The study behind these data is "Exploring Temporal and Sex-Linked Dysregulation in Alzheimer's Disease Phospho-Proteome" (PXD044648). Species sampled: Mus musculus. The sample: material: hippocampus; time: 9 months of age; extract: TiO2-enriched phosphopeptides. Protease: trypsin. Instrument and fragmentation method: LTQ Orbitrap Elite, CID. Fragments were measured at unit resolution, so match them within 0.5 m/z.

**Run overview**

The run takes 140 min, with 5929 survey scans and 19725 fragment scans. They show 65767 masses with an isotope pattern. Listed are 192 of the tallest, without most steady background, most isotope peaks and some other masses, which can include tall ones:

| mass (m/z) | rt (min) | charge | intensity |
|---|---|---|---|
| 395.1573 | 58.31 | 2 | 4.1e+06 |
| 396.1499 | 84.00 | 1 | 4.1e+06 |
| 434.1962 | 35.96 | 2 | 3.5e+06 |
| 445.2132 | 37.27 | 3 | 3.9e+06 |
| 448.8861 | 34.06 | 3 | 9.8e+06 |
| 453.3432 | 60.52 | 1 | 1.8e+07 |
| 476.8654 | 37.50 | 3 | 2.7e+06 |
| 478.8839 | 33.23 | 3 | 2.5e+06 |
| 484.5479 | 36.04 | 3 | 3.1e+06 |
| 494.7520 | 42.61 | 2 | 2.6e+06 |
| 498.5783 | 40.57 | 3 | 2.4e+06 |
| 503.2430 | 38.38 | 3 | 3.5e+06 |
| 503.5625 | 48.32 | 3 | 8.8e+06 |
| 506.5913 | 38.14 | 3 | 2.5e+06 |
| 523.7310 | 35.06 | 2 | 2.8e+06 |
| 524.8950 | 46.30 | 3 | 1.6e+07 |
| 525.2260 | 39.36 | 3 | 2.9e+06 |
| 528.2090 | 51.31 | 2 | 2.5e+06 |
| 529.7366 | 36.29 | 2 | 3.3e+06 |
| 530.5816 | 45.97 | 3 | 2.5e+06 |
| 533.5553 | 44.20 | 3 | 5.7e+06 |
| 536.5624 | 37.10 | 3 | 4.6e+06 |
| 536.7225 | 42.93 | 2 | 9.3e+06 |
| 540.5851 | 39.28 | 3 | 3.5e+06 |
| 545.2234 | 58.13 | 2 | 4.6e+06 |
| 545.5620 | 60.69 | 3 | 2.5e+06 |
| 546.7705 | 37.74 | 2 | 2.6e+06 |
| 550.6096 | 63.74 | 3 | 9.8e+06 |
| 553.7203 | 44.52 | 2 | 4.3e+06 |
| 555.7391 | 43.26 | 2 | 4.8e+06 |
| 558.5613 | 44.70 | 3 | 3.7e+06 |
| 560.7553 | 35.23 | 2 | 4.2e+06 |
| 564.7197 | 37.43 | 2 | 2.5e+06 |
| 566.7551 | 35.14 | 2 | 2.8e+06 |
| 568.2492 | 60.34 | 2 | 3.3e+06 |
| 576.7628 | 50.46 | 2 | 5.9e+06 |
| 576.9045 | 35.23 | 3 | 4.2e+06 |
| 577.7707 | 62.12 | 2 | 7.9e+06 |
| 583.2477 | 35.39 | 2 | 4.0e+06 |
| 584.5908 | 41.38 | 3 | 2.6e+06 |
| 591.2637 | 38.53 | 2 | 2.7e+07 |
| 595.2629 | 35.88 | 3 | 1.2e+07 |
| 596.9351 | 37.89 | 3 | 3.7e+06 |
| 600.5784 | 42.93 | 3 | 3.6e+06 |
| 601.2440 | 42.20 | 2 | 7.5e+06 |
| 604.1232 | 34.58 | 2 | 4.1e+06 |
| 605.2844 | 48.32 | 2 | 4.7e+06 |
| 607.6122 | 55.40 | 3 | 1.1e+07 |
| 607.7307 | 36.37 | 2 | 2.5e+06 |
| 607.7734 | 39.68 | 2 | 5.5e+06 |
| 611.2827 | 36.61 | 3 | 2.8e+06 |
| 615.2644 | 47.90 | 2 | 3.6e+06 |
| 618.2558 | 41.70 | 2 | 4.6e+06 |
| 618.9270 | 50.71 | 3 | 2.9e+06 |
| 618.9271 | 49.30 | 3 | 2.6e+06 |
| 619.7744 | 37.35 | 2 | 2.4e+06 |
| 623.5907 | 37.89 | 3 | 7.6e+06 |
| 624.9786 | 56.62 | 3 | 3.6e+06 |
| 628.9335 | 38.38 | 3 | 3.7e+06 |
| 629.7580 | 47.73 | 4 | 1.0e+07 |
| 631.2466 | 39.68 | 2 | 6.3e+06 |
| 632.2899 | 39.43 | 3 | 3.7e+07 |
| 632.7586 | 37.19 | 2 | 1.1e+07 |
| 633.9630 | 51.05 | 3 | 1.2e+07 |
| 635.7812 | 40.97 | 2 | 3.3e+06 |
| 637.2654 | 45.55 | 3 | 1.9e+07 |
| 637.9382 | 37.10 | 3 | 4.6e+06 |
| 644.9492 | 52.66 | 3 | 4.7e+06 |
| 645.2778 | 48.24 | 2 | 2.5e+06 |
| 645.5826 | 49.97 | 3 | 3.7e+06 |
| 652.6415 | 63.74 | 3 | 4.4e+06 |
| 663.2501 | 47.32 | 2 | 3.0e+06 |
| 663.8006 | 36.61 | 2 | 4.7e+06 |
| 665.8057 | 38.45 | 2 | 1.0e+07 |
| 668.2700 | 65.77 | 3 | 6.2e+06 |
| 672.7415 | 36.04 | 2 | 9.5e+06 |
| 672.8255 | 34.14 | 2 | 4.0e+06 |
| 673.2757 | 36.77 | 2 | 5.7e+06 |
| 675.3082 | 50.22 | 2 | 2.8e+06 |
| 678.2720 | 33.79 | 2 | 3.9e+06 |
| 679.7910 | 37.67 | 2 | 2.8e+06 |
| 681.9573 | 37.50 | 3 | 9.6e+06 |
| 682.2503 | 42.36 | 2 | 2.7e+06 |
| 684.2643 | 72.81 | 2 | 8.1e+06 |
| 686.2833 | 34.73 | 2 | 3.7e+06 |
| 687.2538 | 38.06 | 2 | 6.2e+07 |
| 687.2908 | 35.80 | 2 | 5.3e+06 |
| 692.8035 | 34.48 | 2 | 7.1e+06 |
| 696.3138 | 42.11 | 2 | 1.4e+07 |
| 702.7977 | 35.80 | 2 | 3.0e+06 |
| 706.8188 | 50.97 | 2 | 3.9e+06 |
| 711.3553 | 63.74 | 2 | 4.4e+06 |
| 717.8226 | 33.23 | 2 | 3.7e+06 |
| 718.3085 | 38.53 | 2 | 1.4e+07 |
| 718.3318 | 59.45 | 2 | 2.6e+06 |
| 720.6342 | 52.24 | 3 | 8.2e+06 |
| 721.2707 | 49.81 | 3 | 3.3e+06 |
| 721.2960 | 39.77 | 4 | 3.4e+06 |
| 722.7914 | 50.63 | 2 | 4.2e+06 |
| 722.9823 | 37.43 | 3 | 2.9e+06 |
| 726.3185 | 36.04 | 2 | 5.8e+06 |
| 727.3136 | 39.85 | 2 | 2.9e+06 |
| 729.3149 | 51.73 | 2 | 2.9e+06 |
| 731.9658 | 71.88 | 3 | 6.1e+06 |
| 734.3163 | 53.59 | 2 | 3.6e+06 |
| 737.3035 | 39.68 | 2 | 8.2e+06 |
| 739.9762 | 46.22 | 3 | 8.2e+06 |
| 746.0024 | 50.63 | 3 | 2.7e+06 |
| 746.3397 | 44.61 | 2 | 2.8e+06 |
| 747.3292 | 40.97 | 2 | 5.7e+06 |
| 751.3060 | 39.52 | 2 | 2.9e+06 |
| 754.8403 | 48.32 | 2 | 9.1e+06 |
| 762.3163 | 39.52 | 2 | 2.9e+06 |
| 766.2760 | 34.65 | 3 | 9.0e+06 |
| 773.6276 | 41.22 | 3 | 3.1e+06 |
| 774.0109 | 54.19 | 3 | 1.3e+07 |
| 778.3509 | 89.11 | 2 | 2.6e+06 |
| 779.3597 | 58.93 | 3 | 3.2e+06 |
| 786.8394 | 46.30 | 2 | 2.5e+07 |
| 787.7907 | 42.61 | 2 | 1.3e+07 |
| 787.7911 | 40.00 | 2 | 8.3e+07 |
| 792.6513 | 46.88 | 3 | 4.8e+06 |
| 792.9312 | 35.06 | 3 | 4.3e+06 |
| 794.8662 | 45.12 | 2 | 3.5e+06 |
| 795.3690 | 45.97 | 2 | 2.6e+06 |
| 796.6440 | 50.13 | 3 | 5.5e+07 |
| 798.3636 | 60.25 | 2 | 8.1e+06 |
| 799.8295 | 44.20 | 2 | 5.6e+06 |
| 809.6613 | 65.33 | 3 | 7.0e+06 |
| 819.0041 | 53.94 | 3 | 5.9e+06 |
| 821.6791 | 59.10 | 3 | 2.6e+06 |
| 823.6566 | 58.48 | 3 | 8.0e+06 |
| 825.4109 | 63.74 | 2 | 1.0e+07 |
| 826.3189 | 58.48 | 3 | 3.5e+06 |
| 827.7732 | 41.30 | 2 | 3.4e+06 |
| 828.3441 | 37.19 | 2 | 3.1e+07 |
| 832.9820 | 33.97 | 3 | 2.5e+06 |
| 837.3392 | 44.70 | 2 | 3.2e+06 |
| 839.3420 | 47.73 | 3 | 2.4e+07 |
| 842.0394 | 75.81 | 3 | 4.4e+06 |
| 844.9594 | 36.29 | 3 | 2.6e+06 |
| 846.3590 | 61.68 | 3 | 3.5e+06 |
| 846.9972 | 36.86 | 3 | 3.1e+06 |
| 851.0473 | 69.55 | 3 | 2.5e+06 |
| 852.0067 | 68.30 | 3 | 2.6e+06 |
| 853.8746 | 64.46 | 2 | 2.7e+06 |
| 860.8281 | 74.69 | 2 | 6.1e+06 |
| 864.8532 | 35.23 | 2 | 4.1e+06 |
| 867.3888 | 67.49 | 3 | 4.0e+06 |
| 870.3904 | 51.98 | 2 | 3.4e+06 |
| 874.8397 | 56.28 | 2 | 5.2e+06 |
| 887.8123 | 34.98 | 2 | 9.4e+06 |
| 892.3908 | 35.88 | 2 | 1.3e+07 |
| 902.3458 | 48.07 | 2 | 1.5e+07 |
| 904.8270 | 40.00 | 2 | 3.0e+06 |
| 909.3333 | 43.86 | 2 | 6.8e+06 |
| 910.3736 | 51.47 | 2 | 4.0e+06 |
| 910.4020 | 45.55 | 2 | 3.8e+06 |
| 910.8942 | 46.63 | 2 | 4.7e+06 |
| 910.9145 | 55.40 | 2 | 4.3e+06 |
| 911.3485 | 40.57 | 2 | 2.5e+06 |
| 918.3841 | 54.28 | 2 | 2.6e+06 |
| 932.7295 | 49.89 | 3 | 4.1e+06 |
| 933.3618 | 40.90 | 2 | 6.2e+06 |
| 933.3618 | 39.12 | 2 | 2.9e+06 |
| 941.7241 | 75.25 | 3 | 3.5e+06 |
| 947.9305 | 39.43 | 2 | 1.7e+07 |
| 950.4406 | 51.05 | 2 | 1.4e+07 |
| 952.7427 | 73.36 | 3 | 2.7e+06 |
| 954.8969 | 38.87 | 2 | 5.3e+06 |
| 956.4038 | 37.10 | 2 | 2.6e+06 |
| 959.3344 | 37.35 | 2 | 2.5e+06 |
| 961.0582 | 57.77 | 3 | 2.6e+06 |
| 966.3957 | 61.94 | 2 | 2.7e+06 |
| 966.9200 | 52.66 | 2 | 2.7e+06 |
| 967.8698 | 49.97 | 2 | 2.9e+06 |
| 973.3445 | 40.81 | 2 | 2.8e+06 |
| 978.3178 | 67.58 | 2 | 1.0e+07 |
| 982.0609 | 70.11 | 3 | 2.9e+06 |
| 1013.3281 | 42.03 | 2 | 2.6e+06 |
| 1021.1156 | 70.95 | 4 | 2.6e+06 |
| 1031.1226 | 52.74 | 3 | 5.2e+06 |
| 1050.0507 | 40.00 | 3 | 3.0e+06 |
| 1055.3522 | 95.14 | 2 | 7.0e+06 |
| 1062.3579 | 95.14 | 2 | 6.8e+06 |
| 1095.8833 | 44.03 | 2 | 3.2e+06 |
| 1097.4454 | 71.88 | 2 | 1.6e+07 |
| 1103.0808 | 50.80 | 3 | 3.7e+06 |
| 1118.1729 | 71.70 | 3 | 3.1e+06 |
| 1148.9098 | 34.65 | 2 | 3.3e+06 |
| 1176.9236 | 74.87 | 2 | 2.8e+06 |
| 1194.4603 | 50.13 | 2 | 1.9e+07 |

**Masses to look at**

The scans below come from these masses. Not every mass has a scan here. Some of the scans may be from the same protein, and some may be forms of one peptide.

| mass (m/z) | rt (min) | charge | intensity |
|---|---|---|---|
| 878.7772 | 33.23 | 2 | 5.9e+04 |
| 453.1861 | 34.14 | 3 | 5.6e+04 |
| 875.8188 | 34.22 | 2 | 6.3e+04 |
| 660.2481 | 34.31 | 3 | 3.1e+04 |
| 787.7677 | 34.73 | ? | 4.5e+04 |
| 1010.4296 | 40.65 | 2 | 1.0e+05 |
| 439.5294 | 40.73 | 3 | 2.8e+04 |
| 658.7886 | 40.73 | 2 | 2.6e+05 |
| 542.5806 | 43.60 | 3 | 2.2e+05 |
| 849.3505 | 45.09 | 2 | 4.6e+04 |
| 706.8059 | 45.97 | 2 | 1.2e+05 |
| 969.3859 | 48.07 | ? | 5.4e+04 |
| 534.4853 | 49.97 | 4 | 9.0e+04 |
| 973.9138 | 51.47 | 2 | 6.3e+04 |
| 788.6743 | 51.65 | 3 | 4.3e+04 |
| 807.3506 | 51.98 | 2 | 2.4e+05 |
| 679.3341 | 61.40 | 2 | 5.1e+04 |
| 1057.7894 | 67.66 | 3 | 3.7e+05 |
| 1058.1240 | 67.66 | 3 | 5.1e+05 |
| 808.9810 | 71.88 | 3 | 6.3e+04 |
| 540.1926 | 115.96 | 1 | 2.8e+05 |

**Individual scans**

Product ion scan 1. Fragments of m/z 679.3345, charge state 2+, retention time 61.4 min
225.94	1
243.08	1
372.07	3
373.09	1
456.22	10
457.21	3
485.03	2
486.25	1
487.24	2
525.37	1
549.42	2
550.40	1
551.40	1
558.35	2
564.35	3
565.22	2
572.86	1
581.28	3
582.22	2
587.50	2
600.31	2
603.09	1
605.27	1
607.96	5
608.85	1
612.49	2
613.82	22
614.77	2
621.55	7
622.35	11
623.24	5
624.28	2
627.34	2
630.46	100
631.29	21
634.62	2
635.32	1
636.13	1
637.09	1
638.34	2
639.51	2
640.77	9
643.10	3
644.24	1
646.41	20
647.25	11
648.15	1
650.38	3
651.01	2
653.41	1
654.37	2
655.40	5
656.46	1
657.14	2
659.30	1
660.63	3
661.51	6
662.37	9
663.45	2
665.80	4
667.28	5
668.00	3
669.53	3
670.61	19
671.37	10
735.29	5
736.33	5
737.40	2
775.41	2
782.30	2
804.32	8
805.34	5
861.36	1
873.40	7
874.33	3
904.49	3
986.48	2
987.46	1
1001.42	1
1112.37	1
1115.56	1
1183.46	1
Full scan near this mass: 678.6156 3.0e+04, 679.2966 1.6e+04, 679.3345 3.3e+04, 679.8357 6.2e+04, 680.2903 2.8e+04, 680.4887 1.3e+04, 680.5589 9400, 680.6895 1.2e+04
Assignment: NQEIHLS[Phospho]PIAR (99%)
Source protein: Receptor-type tyrosine-protein phosphatase R (Ptprr, Q62132)
Assignments: 372.07 [b3] | 456.22 [y4] | 558.35 [y9^2] | 622.35 [b5 or y10^2] | 630.46 [precursor-H3PO4^2] | 638.34 [y6-H3PO4] | 670.61 [precursor-H2O^2] | 735.29 [b6] | 775.41 [y7-H3PO4] | 804.32 [b7-H3PO4] | 805.34 [b7-H3PO4 13C] | 873.40 [y7] | 986.48 [y8] | 987.46 [y8 13C]

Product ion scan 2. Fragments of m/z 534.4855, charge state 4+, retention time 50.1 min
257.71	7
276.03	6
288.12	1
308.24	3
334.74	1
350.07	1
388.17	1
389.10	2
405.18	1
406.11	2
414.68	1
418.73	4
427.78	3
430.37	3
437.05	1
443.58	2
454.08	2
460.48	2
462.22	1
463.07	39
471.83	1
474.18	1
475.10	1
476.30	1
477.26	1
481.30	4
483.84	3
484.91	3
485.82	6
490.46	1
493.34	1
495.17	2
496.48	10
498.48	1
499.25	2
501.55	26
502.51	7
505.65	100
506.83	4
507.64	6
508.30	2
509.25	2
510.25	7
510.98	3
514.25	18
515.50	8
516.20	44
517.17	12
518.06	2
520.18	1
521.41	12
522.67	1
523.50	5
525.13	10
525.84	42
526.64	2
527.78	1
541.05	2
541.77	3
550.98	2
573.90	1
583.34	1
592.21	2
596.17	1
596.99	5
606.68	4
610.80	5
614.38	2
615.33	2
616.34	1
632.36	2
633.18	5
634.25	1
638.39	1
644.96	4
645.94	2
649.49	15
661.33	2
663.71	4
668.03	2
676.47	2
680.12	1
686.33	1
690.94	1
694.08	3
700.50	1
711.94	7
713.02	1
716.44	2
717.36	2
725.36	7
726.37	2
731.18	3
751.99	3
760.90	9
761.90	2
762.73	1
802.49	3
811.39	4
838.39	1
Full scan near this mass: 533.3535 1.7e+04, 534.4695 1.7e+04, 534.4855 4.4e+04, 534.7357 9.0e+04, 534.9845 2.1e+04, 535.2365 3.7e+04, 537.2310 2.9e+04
Assignment: GNKS[Phospho]PS[Phospho]PPPDGSPAATPEIR (40%); else GNKS[Phospho]PSPPPDGS[Phospho]PAATPEIR (25%); else GNKSPS[Phospho]PPPDGS[Phospho]PAATPEIR (25%)
Source protein: Myc box-dependent-interacting protein 1 (Bin1, O08539)
Assignments (best match): 463.07 [b8^2 or b9-H3PO4^2] | 496.48 [y4-H2O] | 514.25 [y4] | 615.33 [y5] | 649.49 [y18-H2O^3] | 676.47 [b14-H3PO4^2] | 711.94 [b15-H3PO4^2] | 731.18 [b6] | 760.90 [b15^2]

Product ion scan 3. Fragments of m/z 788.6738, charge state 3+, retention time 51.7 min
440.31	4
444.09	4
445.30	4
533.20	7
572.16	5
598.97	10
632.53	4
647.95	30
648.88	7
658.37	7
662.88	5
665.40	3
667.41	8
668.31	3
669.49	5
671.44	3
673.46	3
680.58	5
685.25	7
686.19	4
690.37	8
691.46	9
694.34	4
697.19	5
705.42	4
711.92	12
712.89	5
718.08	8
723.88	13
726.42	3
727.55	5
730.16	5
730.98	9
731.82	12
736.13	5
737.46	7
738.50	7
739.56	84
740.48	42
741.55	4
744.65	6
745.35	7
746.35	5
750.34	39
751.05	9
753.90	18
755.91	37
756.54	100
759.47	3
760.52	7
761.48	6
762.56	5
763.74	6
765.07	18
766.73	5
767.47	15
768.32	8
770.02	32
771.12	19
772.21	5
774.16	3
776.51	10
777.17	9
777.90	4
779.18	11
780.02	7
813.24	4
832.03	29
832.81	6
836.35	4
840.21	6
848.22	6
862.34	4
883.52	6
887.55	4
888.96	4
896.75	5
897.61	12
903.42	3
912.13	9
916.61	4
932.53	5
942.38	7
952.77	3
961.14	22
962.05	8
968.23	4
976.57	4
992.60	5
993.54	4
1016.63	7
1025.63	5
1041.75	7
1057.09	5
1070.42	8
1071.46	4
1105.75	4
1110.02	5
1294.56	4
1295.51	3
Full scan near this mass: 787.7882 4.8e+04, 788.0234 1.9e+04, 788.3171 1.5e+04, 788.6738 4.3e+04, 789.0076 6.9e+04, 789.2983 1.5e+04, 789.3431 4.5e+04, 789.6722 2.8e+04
Assignment: GPC[Carbamidomethyl]EGAIQEKPPDGS[Phospho]LDGEEAK (99%)
Source protein: Chloride intracellular channel protein 6 (Clic6, Q8BHB9)
Assignments: 533.20 [y5] | 572.16 [b6] | 598.97 [y12-H3PO4^2 or y11^2] | 647.95 [y12^2] | 685.25 [b7] | 686.19 [b7 13C] | 690.37 [b13^2] | 711.92 [y13^2] | 755.91 [precursor-H3PO4^3] | 767.47 [y14-H2O^2] | 770.02 [y21^3] | 776.51 [y14^2] | 887.55 [y9-H3PO4] | 912.13 [y18-H3PO4^2] | 942.38 [b9] | 961.14 [y18^2] | 1070.42 [b10] | 1071.46 [b10 13C] | 1294.56 [y12] | 1295.51 [y12 13C]

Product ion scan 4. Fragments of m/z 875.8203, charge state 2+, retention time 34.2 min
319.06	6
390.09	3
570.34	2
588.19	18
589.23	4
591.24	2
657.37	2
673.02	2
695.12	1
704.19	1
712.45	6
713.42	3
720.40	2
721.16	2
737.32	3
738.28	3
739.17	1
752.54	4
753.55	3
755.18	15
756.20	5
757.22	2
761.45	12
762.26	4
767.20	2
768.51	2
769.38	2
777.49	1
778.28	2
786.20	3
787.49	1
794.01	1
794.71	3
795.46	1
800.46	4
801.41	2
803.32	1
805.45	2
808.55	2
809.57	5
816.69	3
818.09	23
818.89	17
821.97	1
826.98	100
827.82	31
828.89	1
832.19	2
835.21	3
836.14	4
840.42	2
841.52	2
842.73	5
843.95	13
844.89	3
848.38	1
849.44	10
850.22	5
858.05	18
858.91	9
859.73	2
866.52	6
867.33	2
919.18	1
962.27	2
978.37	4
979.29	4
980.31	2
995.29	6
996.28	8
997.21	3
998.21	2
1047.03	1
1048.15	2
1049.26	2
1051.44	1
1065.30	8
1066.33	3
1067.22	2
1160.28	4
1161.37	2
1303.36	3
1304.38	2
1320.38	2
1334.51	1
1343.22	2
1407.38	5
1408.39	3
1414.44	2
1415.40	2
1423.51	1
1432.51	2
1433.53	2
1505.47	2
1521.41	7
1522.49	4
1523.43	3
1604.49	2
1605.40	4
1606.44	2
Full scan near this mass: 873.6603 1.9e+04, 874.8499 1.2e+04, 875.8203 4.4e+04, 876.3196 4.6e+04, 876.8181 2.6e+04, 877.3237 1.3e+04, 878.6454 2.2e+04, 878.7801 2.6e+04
Assignment: TQNSC[Carbamidomethyl]M[Oxidation]EES[Phospho]PTAGDK (98%)
Source protein: Isoform 2 of Sodium/potassium/calcium exchanger 2 (Slc24a2, Q8BUN9-2)
Assignments: 319.06 [y3] | 390.09 [y4] | 588.19 [y6] | 589.23 [y6 13C] | 591.24 [b5] | 755.18 [y7] | 756.20 [y7 13C] | 761.45 [y13^2] | 786.20 [y8-H3PO4] | 826.98 [precursor-H3PO4^2] | 978.37 [b8-H2O] | 979.29 [b8-NH3] | 980.31 [b8-NH3 13C] | 995.29 [y9-H2O] | 996.28 [b8] | 997.21 [b8 13C] | 1065.30 [b9-H3PO4] | 1066.33 [b9-H3PO4 13C] | 1160.28 [y10] | 1161.37 [y10 13C] | 1303.36 [y11-NH3] | 1304.38 [y11-NH3 13C] | 1334.51 [b12-H3PO4] | 1407.38 [y12] | 1408.39 [y12 13C] | 1414.44 [b12-H2O] | 1423.51 [y13-H3PO4] | 1432.51 [b12] | 1433.53 [b12 13C] | 1521.41 [y13] | 1522.49 [y13 13C] | 1604.49 [b14]

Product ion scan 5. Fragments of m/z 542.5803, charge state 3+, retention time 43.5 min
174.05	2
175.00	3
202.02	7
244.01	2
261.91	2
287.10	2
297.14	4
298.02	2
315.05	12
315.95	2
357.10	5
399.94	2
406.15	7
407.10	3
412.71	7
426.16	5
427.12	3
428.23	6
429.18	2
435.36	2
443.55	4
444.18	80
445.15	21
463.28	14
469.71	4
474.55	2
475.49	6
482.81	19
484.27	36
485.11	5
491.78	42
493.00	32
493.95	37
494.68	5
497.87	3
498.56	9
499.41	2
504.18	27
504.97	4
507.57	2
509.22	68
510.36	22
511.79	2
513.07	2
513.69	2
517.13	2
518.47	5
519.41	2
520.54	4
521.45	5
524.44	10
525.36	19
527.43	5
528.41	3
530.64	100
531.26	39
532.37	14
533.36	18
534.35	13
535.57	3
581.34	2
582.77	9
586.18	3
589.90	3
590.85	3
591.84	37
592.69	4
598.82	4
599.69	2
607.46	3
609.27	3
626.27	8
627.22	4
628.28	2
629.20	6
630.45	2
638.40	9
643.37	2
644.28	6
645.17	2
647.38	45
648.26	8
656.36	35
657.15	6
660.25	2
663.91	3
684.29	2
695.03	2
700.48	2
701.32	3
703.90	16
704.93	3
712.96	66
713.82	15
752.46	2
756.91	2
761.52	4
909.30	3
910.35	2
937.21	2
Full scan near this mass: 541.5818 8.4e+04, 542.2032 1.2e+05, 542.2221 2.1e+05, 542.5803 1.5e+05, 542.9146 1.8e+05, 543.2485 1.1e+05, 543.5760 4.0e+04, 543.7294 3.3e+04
Assignment: NSLETVGT[Phospho]PDSGRGR (80%); else NSLETVGTPDS[Phospho]GRGR (15%)
Source protein: Synaptotagmin-7 (Syt7, Q9R0N7)
Assignments (best match): 175.00 [y1] | 202.02 [b2] | 315.05 [b3] | 444.18 [b4] | 463.28 [y8^2] | 482.81 [y9-H2O^2] | 491.78 [y9^2] | 498.56 [b10-H3PO4^2 or y14-H2O^3] | 591.84 [y11^2] | 644.28 [b6] | 645.17 [b6 13C] | 647.38 [y6] | 648.26 [y6 13C] | 656.36 [y12^2] | 701.32 [b7] | 703.90 [y13-H2O^2] | 712.96 [y13^2]

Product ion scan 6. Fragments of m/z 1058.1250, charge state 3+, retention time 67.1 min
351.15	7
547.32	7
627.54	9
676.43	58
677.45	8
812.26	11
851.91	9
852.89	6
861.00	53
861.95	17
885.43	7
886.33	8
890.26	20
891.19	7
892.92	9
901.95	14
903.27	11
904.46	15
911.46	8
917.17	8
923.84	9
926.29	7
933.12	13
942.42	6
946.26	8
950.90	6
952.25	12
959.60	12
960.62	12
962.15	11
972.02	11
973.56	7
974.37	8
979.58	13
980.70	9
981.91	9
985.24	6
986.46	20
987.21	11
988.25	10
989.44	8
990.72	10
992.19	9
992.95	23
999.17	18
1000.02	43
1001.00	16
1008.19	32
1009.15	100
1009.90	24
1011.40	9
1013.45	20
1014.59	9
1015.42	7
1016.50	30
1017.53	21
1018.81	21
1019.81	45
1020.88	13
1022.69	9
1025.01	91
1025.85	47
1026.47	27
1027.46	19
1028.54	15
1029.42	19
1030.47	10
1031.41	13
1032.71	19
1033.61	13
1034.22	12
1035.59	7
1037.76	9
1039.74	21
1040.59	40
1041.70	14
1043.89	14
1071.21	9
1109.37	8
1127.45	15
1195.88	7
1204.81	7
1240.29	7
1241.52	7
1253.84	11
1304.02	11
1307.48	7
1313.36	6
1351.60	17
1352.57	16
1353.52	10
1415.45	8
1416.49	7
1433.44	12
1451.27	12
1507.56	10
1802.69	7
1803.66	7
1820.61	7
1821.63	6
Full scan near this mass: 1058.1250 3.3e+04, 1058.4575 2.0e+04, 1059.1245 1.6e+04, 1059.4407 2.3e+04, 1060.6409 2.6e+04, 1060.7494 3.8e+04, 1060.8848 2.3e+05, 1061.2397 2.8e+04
Assignment: EES[Phospho]LAREDSPLGSPGSQPGT[Phospho]PDEQPVFGK selected as M+1 (60%); else EESLAREDS[Phospho]PLGSPGSQPGT[Phospho]PDEQPVFGK selected as M+1 (30%); else EESLAREDSPLGS[Phospho]PGSQPGT[Phospho]PDEQPVFGK selected as M+1 (5%)
Source protein: Ermin (Ermn, Q5EBJ4)
Assignments (best match): 351.15 [y3] | 547.32 [y5] | 676.43 [y12^2] | 812.26 [y15^2 or y16-H3PO4^2] | 861.00 [y16^2] | 901.95 [b17-H2O^2] | 904.46 [y17^2] | 933.12 [y18^2] | 959.60 [b18^2] | 972.02 [y27^3] | 1016.50 [y9] | 1017.53 [y9 13C] | 1025.01 [precursor-H3PO4^3] | 1032.71 [y21-H3PO4^2] | 1127.45 [b21^2] | 1304.02 [b24-H2O^2] | 1307.48 [b11] | 1313.36 [b24^2] | 1351.60 [y12] | 1352.57 [y12 13C] | 1802.69 [b17-H2O] | 1803.66 [b17-H2O 13C] | 1820.61 [b17] | 1821.63 [b17 13C]

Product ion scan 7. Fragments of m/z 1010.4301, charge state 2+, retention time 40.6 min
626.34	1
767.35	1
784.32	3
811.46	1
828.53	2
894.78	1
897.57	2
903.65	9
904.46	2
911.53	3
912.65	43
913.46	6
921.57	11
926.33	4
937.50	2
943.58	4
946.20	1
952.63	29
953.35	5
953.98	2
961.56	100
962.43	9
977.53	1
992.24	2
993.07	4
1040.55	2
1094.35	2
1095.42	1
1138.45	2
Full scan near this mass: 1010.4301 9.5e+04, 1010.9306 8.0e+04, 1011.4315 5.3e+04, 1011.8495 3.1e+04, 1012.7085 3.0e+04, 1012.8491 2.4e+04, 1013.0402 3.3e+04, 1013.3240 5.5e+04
Assignment: NS[Phospho]LETVGTPDS[Phospho]GRGRGEK (35%); else NSLETVGT[Phospho]PDS[Phospho]GRGRGEK (35%); else NSLET[Phospho]VGTPDS[Phospho]GRGRGEK (10%); else NS[Phospho]LETVGT[Phospho]PDSGRGRGEK (5%)
Source protein: Synaptotagmin-7 (Syt7, Q9R0N7)
Assignments (best match): 626.34 [b6-H3PO4] | 784.32 [b8-H3PO4] | 828.53 [y8-H3PO4] | 926.33 [y8] | 943.58 [y9-H3PO4] | 953.35 [y17^2] | 961.56 [precursor-H3PO4^2] | 1040.55 [y10-H3PO4] | 1094.35 [b10] | 1095.42 [b10 13C] | 1138.45 [y10]

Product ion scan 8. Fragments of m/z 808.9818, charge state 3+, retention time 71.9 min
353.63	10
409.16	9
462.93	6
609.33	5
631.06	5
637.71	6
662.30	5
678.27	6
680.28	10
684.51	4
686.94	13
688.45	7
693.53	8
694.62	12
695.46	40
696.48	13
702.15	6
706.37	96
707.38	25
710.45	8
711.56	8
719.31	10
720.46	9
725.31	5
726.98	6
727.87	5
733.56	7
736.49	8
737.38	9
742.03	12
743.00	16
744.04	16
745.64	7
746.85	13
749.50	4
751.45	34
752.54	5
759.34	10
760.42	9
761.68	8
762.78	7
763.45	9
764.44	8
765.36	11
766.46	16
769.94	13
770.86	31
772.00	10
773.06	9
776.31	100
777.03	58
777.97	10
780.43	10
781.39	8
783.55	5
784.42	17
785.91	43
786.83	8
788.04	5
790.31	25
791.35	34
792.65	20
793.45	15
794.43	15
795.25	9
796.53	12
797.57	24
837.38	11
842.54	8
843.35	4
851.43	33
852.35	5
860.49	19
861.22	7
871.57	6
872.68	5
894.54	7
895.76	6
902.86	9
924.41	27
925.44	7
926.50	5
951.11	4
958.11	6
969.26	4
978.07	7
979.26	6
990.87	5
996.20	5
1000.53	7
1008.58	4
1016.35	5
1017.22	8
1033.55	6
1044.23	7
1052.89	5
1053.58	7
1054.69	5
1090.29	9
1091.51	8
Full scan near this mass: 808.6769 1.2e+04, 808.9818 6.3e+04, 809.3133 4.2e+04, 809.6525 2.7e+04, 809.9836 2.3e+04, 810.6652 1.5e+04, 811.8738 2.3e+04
Assignment: LM[Oxidation]DDNDS[Phospho]ENNQESMPSLSFR (99%)
Source protein: A-type voltage-gated potassium channel KCND3 (Kcnd3, Q9Z0V1)
Assignments: 409.16 [y3] | 609.33 [y5] | 686.94 [b11^2] | 706.37 [y6] | 707.38 [y6 13C] | 751.45 [b12^2] | 769.94 [y13^2] | 776.31 [precursor-H3PO4^3] | 785.91 [b13-H2O^2] | 837.38 [y7] | 851.43 [b14-H2O^2] | 860.49 [b14^2] | 924.41 [y8] | 925.44 [y8 13C] | 1053.58 [y9] | 1054.69 [y9 13C]

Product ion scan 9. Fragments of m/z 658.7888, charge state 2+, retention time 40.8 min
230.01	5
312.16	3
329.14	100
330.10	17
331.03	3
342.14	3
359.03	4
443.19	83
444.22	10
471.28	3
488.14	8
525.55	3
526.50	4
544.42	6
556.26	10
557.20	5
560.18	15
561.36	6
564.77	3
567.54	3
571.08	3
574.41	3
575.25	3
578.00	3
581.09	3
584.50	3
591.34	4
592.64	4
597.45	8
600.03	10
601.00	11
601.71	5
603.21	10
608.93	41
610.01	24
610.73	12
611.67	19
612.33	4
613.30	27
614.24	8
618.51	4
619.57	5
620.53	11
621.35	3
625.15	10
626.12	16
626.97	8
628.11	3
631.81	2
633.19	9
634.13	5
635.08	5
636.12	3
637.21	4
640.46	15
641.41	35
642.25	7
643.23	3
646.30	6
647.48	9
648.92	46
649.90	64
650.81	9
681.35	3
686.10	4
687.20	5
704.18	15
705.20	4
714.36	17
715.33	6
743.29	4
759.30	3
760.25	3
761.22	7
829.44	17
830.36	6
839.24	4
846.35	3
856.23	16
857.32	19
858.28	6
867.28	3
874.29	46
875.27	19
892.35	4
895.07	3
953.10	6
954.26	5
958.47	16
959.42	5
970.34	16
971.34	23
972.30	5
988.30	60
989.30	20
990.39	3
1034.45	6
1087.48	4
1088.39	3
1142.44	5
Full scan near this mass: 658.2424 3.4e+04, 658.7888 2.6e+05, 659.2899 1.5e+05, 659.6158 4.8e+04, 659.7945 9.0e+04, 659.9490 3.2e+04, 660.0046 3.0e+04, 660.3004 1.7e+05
Assignment: DNEEDTGLNPGR (99%)
Source protein: Receptor-type tyrosine-protein phosphatase zeta (Ptprz1, B9EKR1)
Assignments: 230.01 [b2] | 312.16 [y3-NH3] | 329.14 [y3] | 342.14 [b3-NH3] | 359.03 [b3] | 443.19 [y4] | 444.22 [y4 13C] | 488.14 [b4] | 556.26 [y5] | 603.21 [b5] | 613.30 [y6] | 614.24 [y6 13C] | 649.90 [precursor-H2O^2] | 686.10 [b6-H2O] | 687.20 [b6-NH3] | 704.18 [b6] | 705.20 [b6 13C] | 714.36 [y7] | 715.33 [y7 13C] | 743.29 [b7-H2O] | 761.22 [b7] | 829.44 [y8] | 830.36 [y8 13C] | 846.35 [a8] | 856.23 [b8-H2O] | 857.32 [b8-NH3] | 858.28 [b8-NH3 13C] | 874.29 [b8] | 875.27 [b8 13C] | 958.47 [y9] | 959.42 [y9 13C] | 970.34 [b9-H2O] | 971.34 [b9-NH3] | 972.30 [b9-NH3 13C] | 988.30 [b9] | 989.30 [b9 13C] | 1087.48 [y10] | 1088.39 [y10 13C] | 1142.44 [b11]

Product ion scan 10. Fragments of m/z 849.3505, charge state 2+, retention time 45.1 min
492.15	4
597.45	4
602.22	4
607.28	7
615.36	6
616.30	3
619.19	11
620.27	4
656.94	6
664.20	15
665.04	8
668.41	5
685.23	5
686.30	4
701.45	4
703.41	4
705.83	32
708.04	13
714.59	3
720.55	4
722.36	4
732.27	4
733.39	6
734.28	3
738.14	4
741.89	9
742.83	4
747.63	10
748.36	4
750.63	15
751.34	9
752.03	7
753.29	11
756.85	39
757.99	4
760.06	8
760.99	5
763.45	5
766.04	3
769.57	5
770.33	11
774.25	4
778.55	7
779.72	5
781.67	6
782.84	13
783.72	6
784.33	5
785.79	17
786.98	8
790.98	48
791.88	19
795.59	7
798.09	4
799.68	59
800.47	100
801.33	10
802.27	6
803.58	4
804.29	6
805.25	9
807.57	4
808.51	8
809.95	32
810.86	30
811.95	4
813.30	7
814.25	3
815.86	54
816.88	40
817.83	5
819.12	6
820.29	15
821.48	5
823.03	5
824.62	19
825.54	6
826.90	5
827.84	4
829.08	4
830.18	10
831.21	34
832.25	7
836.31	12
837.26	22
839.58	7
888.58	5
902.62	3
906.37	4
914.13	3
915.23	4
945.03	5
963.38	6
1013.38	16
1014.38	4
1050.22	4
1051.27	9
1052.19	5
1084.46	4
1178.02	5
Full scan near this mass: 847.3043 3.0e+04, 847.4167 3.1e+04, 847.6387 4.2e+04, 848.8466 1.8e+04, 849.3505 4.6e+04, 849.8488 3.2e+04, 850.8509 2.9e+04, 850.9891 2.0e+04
Assignment: NAPEDSAPSGS[Phospho]EESLK (55%); else NAPEDSAPS[Phospho]GSEESLK (30%)
Source protein: Receptor-type tyrosine-protein phosphatase zeta (Ptprz1, B9EKR1)
Assignments (best match): 685.23 [b7] | 708.04 [y14-H3PO4^2 or y13^2] | 756.85 [y14^2] | 800.47 [precursor-H3PO4^2] | 1013.38 [y9] | 1014.38 [y9 13C] | 1084.46 [y10]

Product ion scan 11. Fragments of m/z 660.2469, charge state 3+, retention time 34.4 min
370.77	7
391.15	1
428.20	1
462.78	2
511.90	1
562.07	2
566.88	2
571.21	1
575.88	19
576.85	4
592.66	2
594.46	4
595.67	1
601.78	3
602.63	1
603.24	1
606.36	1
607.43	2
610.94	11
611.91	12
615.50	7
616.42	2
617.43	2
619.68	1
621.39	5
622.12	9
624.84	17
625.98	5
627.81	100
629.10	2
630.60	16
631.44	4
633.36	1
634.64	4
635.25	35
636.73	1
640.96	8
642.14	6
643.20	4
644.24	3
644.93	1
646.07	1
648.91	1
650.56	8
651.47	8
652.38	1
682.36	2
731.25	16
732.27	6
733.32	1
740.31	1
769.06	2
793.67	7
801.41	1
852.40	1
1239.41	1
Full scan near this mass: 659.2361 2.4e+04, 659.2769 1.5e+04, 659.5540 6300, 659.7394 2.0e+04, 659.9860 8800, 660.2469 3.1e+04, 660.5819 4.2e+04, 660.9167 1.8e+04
Assignment: RSNEEDPES[Phospho]DPDDHEK (99%)
Source protein: Intron Large complex component GCFC2 (Gcfc2, Q8BKT3)
Assignments: 370.77 [y6^2] | 462.78 [y8-H3PO4^2] | 575.88 [y10-H3PO4^2 or y15-H3PO4^3] | 611.91 [b15^3 or b10-NH3^2] | 624.84 [y10^2] | 627.81 [precursor-H3PO4^3] | 731.25 [b6] | 732.27 [b6 13C]

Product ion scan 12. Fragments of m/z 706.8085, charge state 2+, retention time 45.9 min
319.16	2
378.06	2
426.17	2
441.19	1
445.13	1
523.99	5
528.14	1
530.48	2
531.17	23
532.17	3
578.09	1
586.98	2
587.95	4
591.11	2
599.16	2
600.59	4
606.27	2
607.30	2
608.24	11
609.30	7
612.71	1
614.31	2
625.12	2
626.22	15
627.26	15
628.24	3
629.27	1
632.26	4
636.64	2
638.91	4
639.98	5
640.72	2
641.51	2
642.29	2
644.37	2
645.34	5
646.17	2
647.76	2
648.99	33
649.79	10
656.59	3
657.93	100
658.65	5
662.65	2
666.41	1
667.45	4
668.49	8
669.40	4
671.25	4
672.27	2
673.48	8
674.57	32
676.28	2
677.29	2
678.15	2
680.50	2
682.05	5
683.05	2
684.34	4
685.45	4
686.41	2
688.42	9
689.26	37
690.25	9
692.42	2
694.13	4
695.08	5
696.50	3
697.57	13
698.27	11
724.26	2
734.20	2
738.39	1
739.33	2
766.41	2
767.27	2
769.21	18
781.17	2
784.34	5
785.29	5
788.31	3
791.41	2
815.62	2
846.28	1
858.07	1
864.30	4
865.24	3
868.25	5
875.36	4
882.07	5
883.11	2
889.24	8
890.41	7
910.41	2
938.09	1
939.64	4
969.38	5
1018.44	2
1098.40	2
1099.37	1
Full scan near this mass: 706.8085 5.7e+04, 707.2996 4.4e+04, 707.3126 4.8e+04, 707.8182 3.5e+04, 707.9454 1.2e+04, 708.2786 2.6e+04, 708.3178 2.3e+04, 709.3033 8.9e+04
Assignment: NS[Phospho]LETVGTPDSGR (90%)
Source protein: Synaptotagmin-7 (Syt7, Q9R0N7)
Assignments: 426.17 [b4-H3PO4] | 523.99 [b4] | 531.17 [y5] | 532.17 [y5 13C] | 608.24 [b5-NH3] | 626.22 [b6-H3PO4] | 632.26 [y6] | 657.93 [precursor-H3PO4^2] | 671.25 [y7-H2O] | 672.27 [y7-H2O 13C] | 689.26 [y7] | 690.25 [y7 13C] | 697.57 [precursor-H2O^2] | 724.26 [b6] | 784.34 [b8-H3PO4] | 788.31 [y8] | 864.30 [b8-H2O] | 889.24 [y9] | 1018.44 [y10]

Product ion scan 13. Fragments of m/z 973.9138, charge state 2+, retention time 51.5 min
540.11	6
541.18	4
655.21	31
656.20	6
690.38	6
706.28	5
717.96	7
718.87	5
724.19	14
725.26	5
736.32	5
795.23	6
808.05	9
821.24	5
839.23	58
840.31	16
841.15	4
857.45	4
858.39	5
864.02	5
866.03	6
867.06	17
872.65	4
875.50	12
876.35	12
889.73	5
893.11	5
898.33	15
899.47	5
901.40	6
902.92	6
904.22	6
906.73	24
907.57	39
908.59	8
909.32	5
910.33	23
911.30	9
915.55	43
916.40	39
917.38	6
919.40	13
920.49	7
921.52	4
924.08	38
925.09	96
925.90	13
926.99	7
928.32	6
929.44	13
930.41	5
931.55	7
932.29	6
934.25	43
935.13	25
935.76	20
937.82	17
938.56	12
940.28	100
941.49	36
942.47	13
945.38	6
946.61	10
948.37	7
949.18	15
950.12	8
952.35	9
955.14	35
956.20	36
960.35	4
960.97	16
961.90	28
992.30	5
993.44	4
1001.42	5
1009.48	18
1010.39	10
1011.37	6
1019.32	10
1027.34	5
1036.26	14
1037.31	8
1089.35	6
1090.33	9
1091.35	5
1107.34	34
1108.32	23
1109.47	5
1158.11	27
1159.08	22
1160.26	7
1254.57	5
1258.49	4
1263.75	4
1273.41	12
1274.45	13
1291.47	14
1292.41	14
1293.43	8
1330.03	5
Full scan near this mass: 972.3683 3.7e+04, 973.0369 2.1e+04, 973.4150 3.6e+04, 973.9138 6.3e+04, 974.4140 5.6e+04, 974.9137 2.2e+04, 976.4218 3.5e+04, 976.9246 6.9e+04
Assignment: LGGS[Phospho]PTNGNSAAPSPPESEP selected as M+1 (35%); else LGGSPTNGNS[Phospho]AAPSPPESEP selected as M+1 (15%); else LGGSPT[Phospho]NGNSAAPSPPESEP selected as M+1 (10%)
Source protein: Diphosphoinositol polyphosphate phosphohydrolase 3-alpha (Nudt10, P0C027), if the peptide is right
Assignments (best match): 540.11 [y5-H2O] | 655.21 [y6] | 656.20 [y6 13C] | 724.19 [y7-H2O] | 725.26 [y7-H2O 13C] | 736.32 [a8] | 821.24 [y8-H2O] | 839.23 [y8] | 840.31 [y8 13C] | 910.33 [y9] | 911.30 [y9 13C] | 924.08 [precursor-H3PO4^2] | 1009.48 [b12-H3PO4] | 1010.39 [b12-H3PO4 13C] | 1019.32 [b11-NH3] | 1036.26 [b11] | 1037.31 [b11 13C] | 1089.35 [b12-H2O] | 1090.33 [b12-NH3] | 1091.35 [b12-NH3 13C] | 1107.34 [b12] | 1108.32 [b12 13C] | 1273.41 [b14-H2O] | 1274.45 [b14-NH3] | 1291.47 [b14] | 1292.41 [b14 13C]

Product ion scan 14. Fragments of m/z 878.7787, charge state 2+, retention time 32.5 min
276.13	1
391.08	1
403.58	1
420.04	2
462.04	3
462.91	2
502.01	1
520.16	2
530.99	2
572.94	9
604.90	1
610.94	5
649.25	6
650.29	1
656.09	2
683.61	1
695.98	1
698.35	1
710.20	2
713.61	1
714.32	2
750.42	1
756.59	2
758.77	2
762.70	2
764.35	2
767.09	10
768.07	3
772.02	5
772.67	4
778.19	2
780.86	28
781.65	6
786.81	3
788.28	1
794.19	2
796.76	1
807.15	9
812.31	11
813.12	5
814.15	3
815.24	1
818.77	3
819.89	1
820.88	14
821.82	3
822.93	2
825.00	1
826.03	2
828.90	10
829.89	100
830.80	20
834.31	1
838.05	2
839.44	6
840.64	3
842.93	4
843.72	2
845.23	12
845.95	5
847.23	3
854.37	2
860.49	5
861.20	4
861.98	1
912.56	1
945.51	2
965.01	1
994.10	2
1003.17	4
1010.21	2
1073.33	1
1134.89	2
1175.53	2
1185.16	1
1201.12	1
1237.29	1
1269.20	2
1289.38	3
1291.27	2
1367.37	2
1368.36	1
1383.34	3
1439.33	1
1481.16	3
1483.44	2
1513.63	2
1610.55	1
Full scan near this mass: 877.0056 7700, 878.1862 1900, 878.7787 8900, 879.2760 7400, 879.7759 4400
Assignment: GGGS[Phospho]ESEQS[Phospho]EEEDEK (90%); else GGGSES[Phospho]EQS[Phospho]EEEDEK (10%)
Source protein: AP-3 complex subunit beta-2 (Ap3b2, Q9JME5)
Assignments (best match): 649.25 [y5] | 650.29 [y5 13C] | 656.09 [a7] | 714.32 [b8-H3PO4] | 772.67 [y13-H3PO4^2] | 778.19 [y6] | 812.31 [b8] | 813.12 [b8 13C] | 829.89 [precursor-H3PO4^2] | 847.23 [y7-H3PO4] | 1010.21 [b10-H3PO4] | 1289.38 [y10] | 1383.34 [b13-H3PO4]

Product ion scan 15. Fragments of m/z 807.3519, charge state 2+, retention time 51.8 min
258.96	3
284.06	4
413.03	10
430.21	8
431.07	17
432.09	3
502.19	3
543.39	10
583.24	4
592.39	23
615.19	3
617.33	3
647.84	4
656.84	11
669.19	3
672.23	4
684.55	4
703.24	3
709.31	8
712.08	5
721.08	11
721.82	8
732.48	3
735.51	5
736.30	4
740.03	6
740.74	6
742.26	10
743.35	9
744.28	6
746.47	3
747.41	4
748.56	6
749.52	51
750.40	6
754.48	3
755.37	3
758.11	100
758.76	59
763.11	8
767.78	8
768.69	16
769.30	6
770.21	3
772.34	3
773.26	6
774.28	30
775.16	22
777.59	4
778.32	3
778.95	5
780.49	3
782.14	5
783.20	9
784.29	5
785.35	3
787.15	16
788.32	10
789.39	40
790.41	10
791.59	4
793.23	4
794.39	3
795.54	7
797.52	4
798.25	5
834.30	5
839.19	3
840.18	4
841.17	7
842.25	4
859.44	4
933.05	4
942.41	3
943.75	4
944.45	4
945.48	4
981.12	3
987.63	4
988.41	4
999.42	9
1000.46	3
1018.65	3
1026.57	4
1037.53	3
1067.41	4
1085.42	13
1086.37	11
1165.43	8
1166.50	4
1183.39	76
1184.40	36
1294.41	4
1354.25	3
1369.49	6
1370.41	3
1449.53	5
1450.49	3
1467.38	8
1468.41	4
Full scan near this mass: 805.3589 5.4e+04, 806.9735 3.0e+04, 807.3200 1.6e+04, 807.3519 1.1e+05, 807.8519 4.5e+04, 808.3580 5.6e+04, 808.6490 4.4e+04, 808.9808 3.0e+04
Assignment: ATEEPSGTGS[Phospho]DELIK (99%)
Source protein: Caveolae-associated protein 1 (Cavin1, O54724)
Assignments: 284.06 [b3-H2O] | 413.03 [b4-H2O] | 431.07 [b4] | 432.09 [b4 13C] | 502.19 [y4] | 543.39 [y11-H3PO4^2] | 592.39 [y11^2] | 615.19 [b6] | 617.33 [y5] | 656.84 [y12^2] | 672.23 [b7] | 721.08 [y13^2] | 755.37 [b8-H2O] | 758.11 [precursor-H3PO4^2] | 773.26 [b8] | 841.17 [y7] | 842.25 [y7 13C] | 942.41 [y8] | 999.42 [y9] | 1000.46 [y9 13C] | 1085.42 [y11-H3PO4] | 1165.43 [y11-H2O] | 1183.39 [y11] | 1184.40 [y11 13C] | 1294.41 [y12-H2O] | 1369.49 [b14-H3PO4] | 1370.41 [b14-H3PO4 13C] | 1449.53 [b14-H2O] | 1450.49 [b14-H2O 13C] | 1467.38 [b14] | 1468.41 [b14 13C]

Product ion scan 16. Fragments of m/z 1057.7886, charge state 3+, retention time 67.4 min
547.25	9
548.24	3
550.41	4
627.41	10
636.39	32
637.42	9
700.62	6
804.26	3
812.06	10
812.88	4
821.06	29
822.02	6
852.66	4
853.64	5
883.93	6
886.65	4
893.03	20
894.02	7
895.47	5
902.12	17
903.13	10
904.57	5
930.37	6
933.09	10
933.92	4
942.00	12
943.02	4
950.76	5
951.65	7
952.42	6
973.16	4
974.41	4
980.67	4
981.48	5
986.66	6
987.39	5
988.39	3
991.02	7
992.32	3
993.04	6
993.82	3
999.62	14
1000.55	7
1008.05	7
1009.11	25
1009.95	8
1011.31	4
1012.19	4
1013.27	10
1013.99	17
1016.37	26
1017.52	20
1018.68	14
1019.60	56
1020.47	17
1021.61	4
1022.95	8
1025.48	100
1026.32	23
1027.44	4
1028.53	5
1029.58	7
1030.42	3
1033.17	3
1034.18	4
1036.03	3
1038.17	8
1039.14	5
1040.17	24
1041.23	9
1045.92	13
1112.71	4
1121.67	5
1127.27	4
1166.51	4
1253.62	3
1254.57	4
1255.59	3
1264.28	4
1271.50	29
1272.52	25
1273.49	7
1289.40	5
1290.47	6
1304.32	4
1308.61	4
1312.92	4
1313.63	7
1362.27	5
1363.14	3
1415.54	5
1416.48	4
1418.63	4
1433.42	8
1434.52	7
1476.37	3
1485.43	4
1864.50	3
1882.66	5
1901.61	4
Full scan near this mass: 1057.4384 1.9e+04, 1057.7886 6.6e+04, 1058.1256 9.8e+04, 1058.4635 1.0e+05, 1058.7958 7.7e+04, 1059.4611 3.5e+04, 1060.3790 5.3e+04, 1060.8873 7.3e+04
Assignment: EESLAREDS[Phospho]PLGS[Phospho]PGSQPGTPDEQPVFGK (85%); else EES[Phospho]LAREDSPLGS[Phospho]PGSQPGTPDEQPVFGK (10%)
Source protein: Ermin (Ermn, Q5EBJ4)
Assignments (best match): 547.25 [y5] | 548.24 [y5 13C] | 636.39 [y12^2] | 804.26 [y7] | 812.06 [y16-H2O^2] | 821.06 [y16^2] | 883.93 [y18-H3PO4^2] | 902.12 [b17-H3PO4^2] | 930.37 [b8] | 933.09 [y18^2] | 942.00 [b17-H2O^2] | 999.62 [b18^2] | 1016.37 [y9] | 1017.52 [y9 13C] | 1025.48 [precursor-H3PO4^3] | 1264.28 [b24-H3PO4^2] | 1271.50 [y12] | 1272.52 [y12 13C] | 1289.40 [b11-H2O] | 1290.47 [b11-NH3] | 1362.27 [b26-H3PO4^2] | 1433.42 [b13-H3PO4] | 1434.52 [b13-H3PO4 13C] | 1882.66 [b17-H2O]

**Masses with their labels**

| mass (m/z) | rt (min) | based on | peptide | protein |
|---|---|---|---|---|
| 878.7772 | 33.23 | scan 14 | GGGS[Phospho]ESEQS[Phospho]EEEDEK (site uncertain) | Ap3b2 |
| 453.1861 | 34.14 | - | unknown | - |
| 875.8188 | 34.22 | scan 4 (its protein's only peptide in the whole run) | TQNSC[Carbamidomethyl]M[Oxidation]EES[Phospho]PTAGDK | Slc24a2 (rests on one peptide) |
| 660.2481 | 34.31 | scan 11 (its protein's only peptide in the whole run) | RSNEEDPES[Phospho]DPDDHEK | Gcfc2 (rests on one peptide) |
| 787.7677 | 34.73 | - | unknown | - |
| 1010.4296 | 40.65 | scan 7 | NS[Phospho]LETVGTPDS[Phospho]GRGRGEK (site uncertain) | Syt7 |
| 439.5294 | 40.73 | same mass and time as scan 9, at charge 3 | DNEEDTGLNPGR | Ptprz1 |
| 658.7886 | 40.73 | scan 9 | DNEEDTGLNPGR | Ptprz1 |
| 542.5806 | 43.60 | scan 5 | NSLETVGT[Phospho]PDSGRGR (site uncertain) | Syt7 |
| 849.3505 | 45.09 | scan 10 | NAPEDSAPSGS[Phospho]EESLK (site uncertain) | Ptprz1 |
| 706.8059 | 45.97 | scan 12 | NS[Phospho]LETVGTPDSGR | Syt7 |
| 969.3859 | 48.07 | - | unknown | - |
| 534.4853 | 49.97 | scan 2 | GNKS[Phospho]PS[Phospho]PPPDGSPAATPEIR (site uncertain) | Bin1 |
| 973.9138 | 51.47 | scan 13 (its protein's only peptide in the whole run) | LGGS[Phospho]PTNGNSAAPSPPESEP selected as M+1 (only a guess) | Nudt10, if the peptide is right (rests on one peptide) |
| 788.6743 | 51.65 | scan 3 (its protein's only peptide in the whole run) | GPC[Carbamidomethyl]EGAIQEKPPDGS[Phospho]LDGEEAK | Clic6 (rests on one peptide) |
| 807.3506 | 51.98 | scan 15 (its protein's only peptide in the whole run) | ATEEPSGTGS[Phospho]DELIK | Cavin1 (rests on one peptide) |
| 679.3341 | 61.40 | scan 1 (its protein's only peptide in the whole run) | NQEIHLS[Phospho]PIAR | Ptprr (rests on one peptide) |
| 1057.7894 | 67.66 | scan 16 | EESLAREDS[Phospho]PLGS[Phospho]PGSQPGTPDEQPVFGK (site uncertain) | Ermn |
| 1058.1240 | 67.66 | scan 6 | EES[Phospho]LAREDSPLGSPGSQPGT[Phospho]PDEQPVFGK selected as M+1 (site uncertain) | Ermn |
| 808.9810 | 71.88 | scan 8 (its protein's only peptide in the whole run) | LM[Oxidation]DDNDS[Phospho]ENNQESMPSLSFR | Kcnd3 (rests on one peptide) |
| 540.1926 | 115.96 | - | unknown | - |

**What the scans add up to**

- Scans 5, 7 and 12: 3 peptides of Synaptotagmin-7 (Syt7, Q9R0N7). These scans cover residues 51-68 of its 403 residues.
- Scans 9 and 10: 2 peptides of Receptor-type tyrosine-protein phosphatase zeta (Ptprz1, B9EKR1). These scans cover residues 436-447 and 637-652 of its 2312 residues.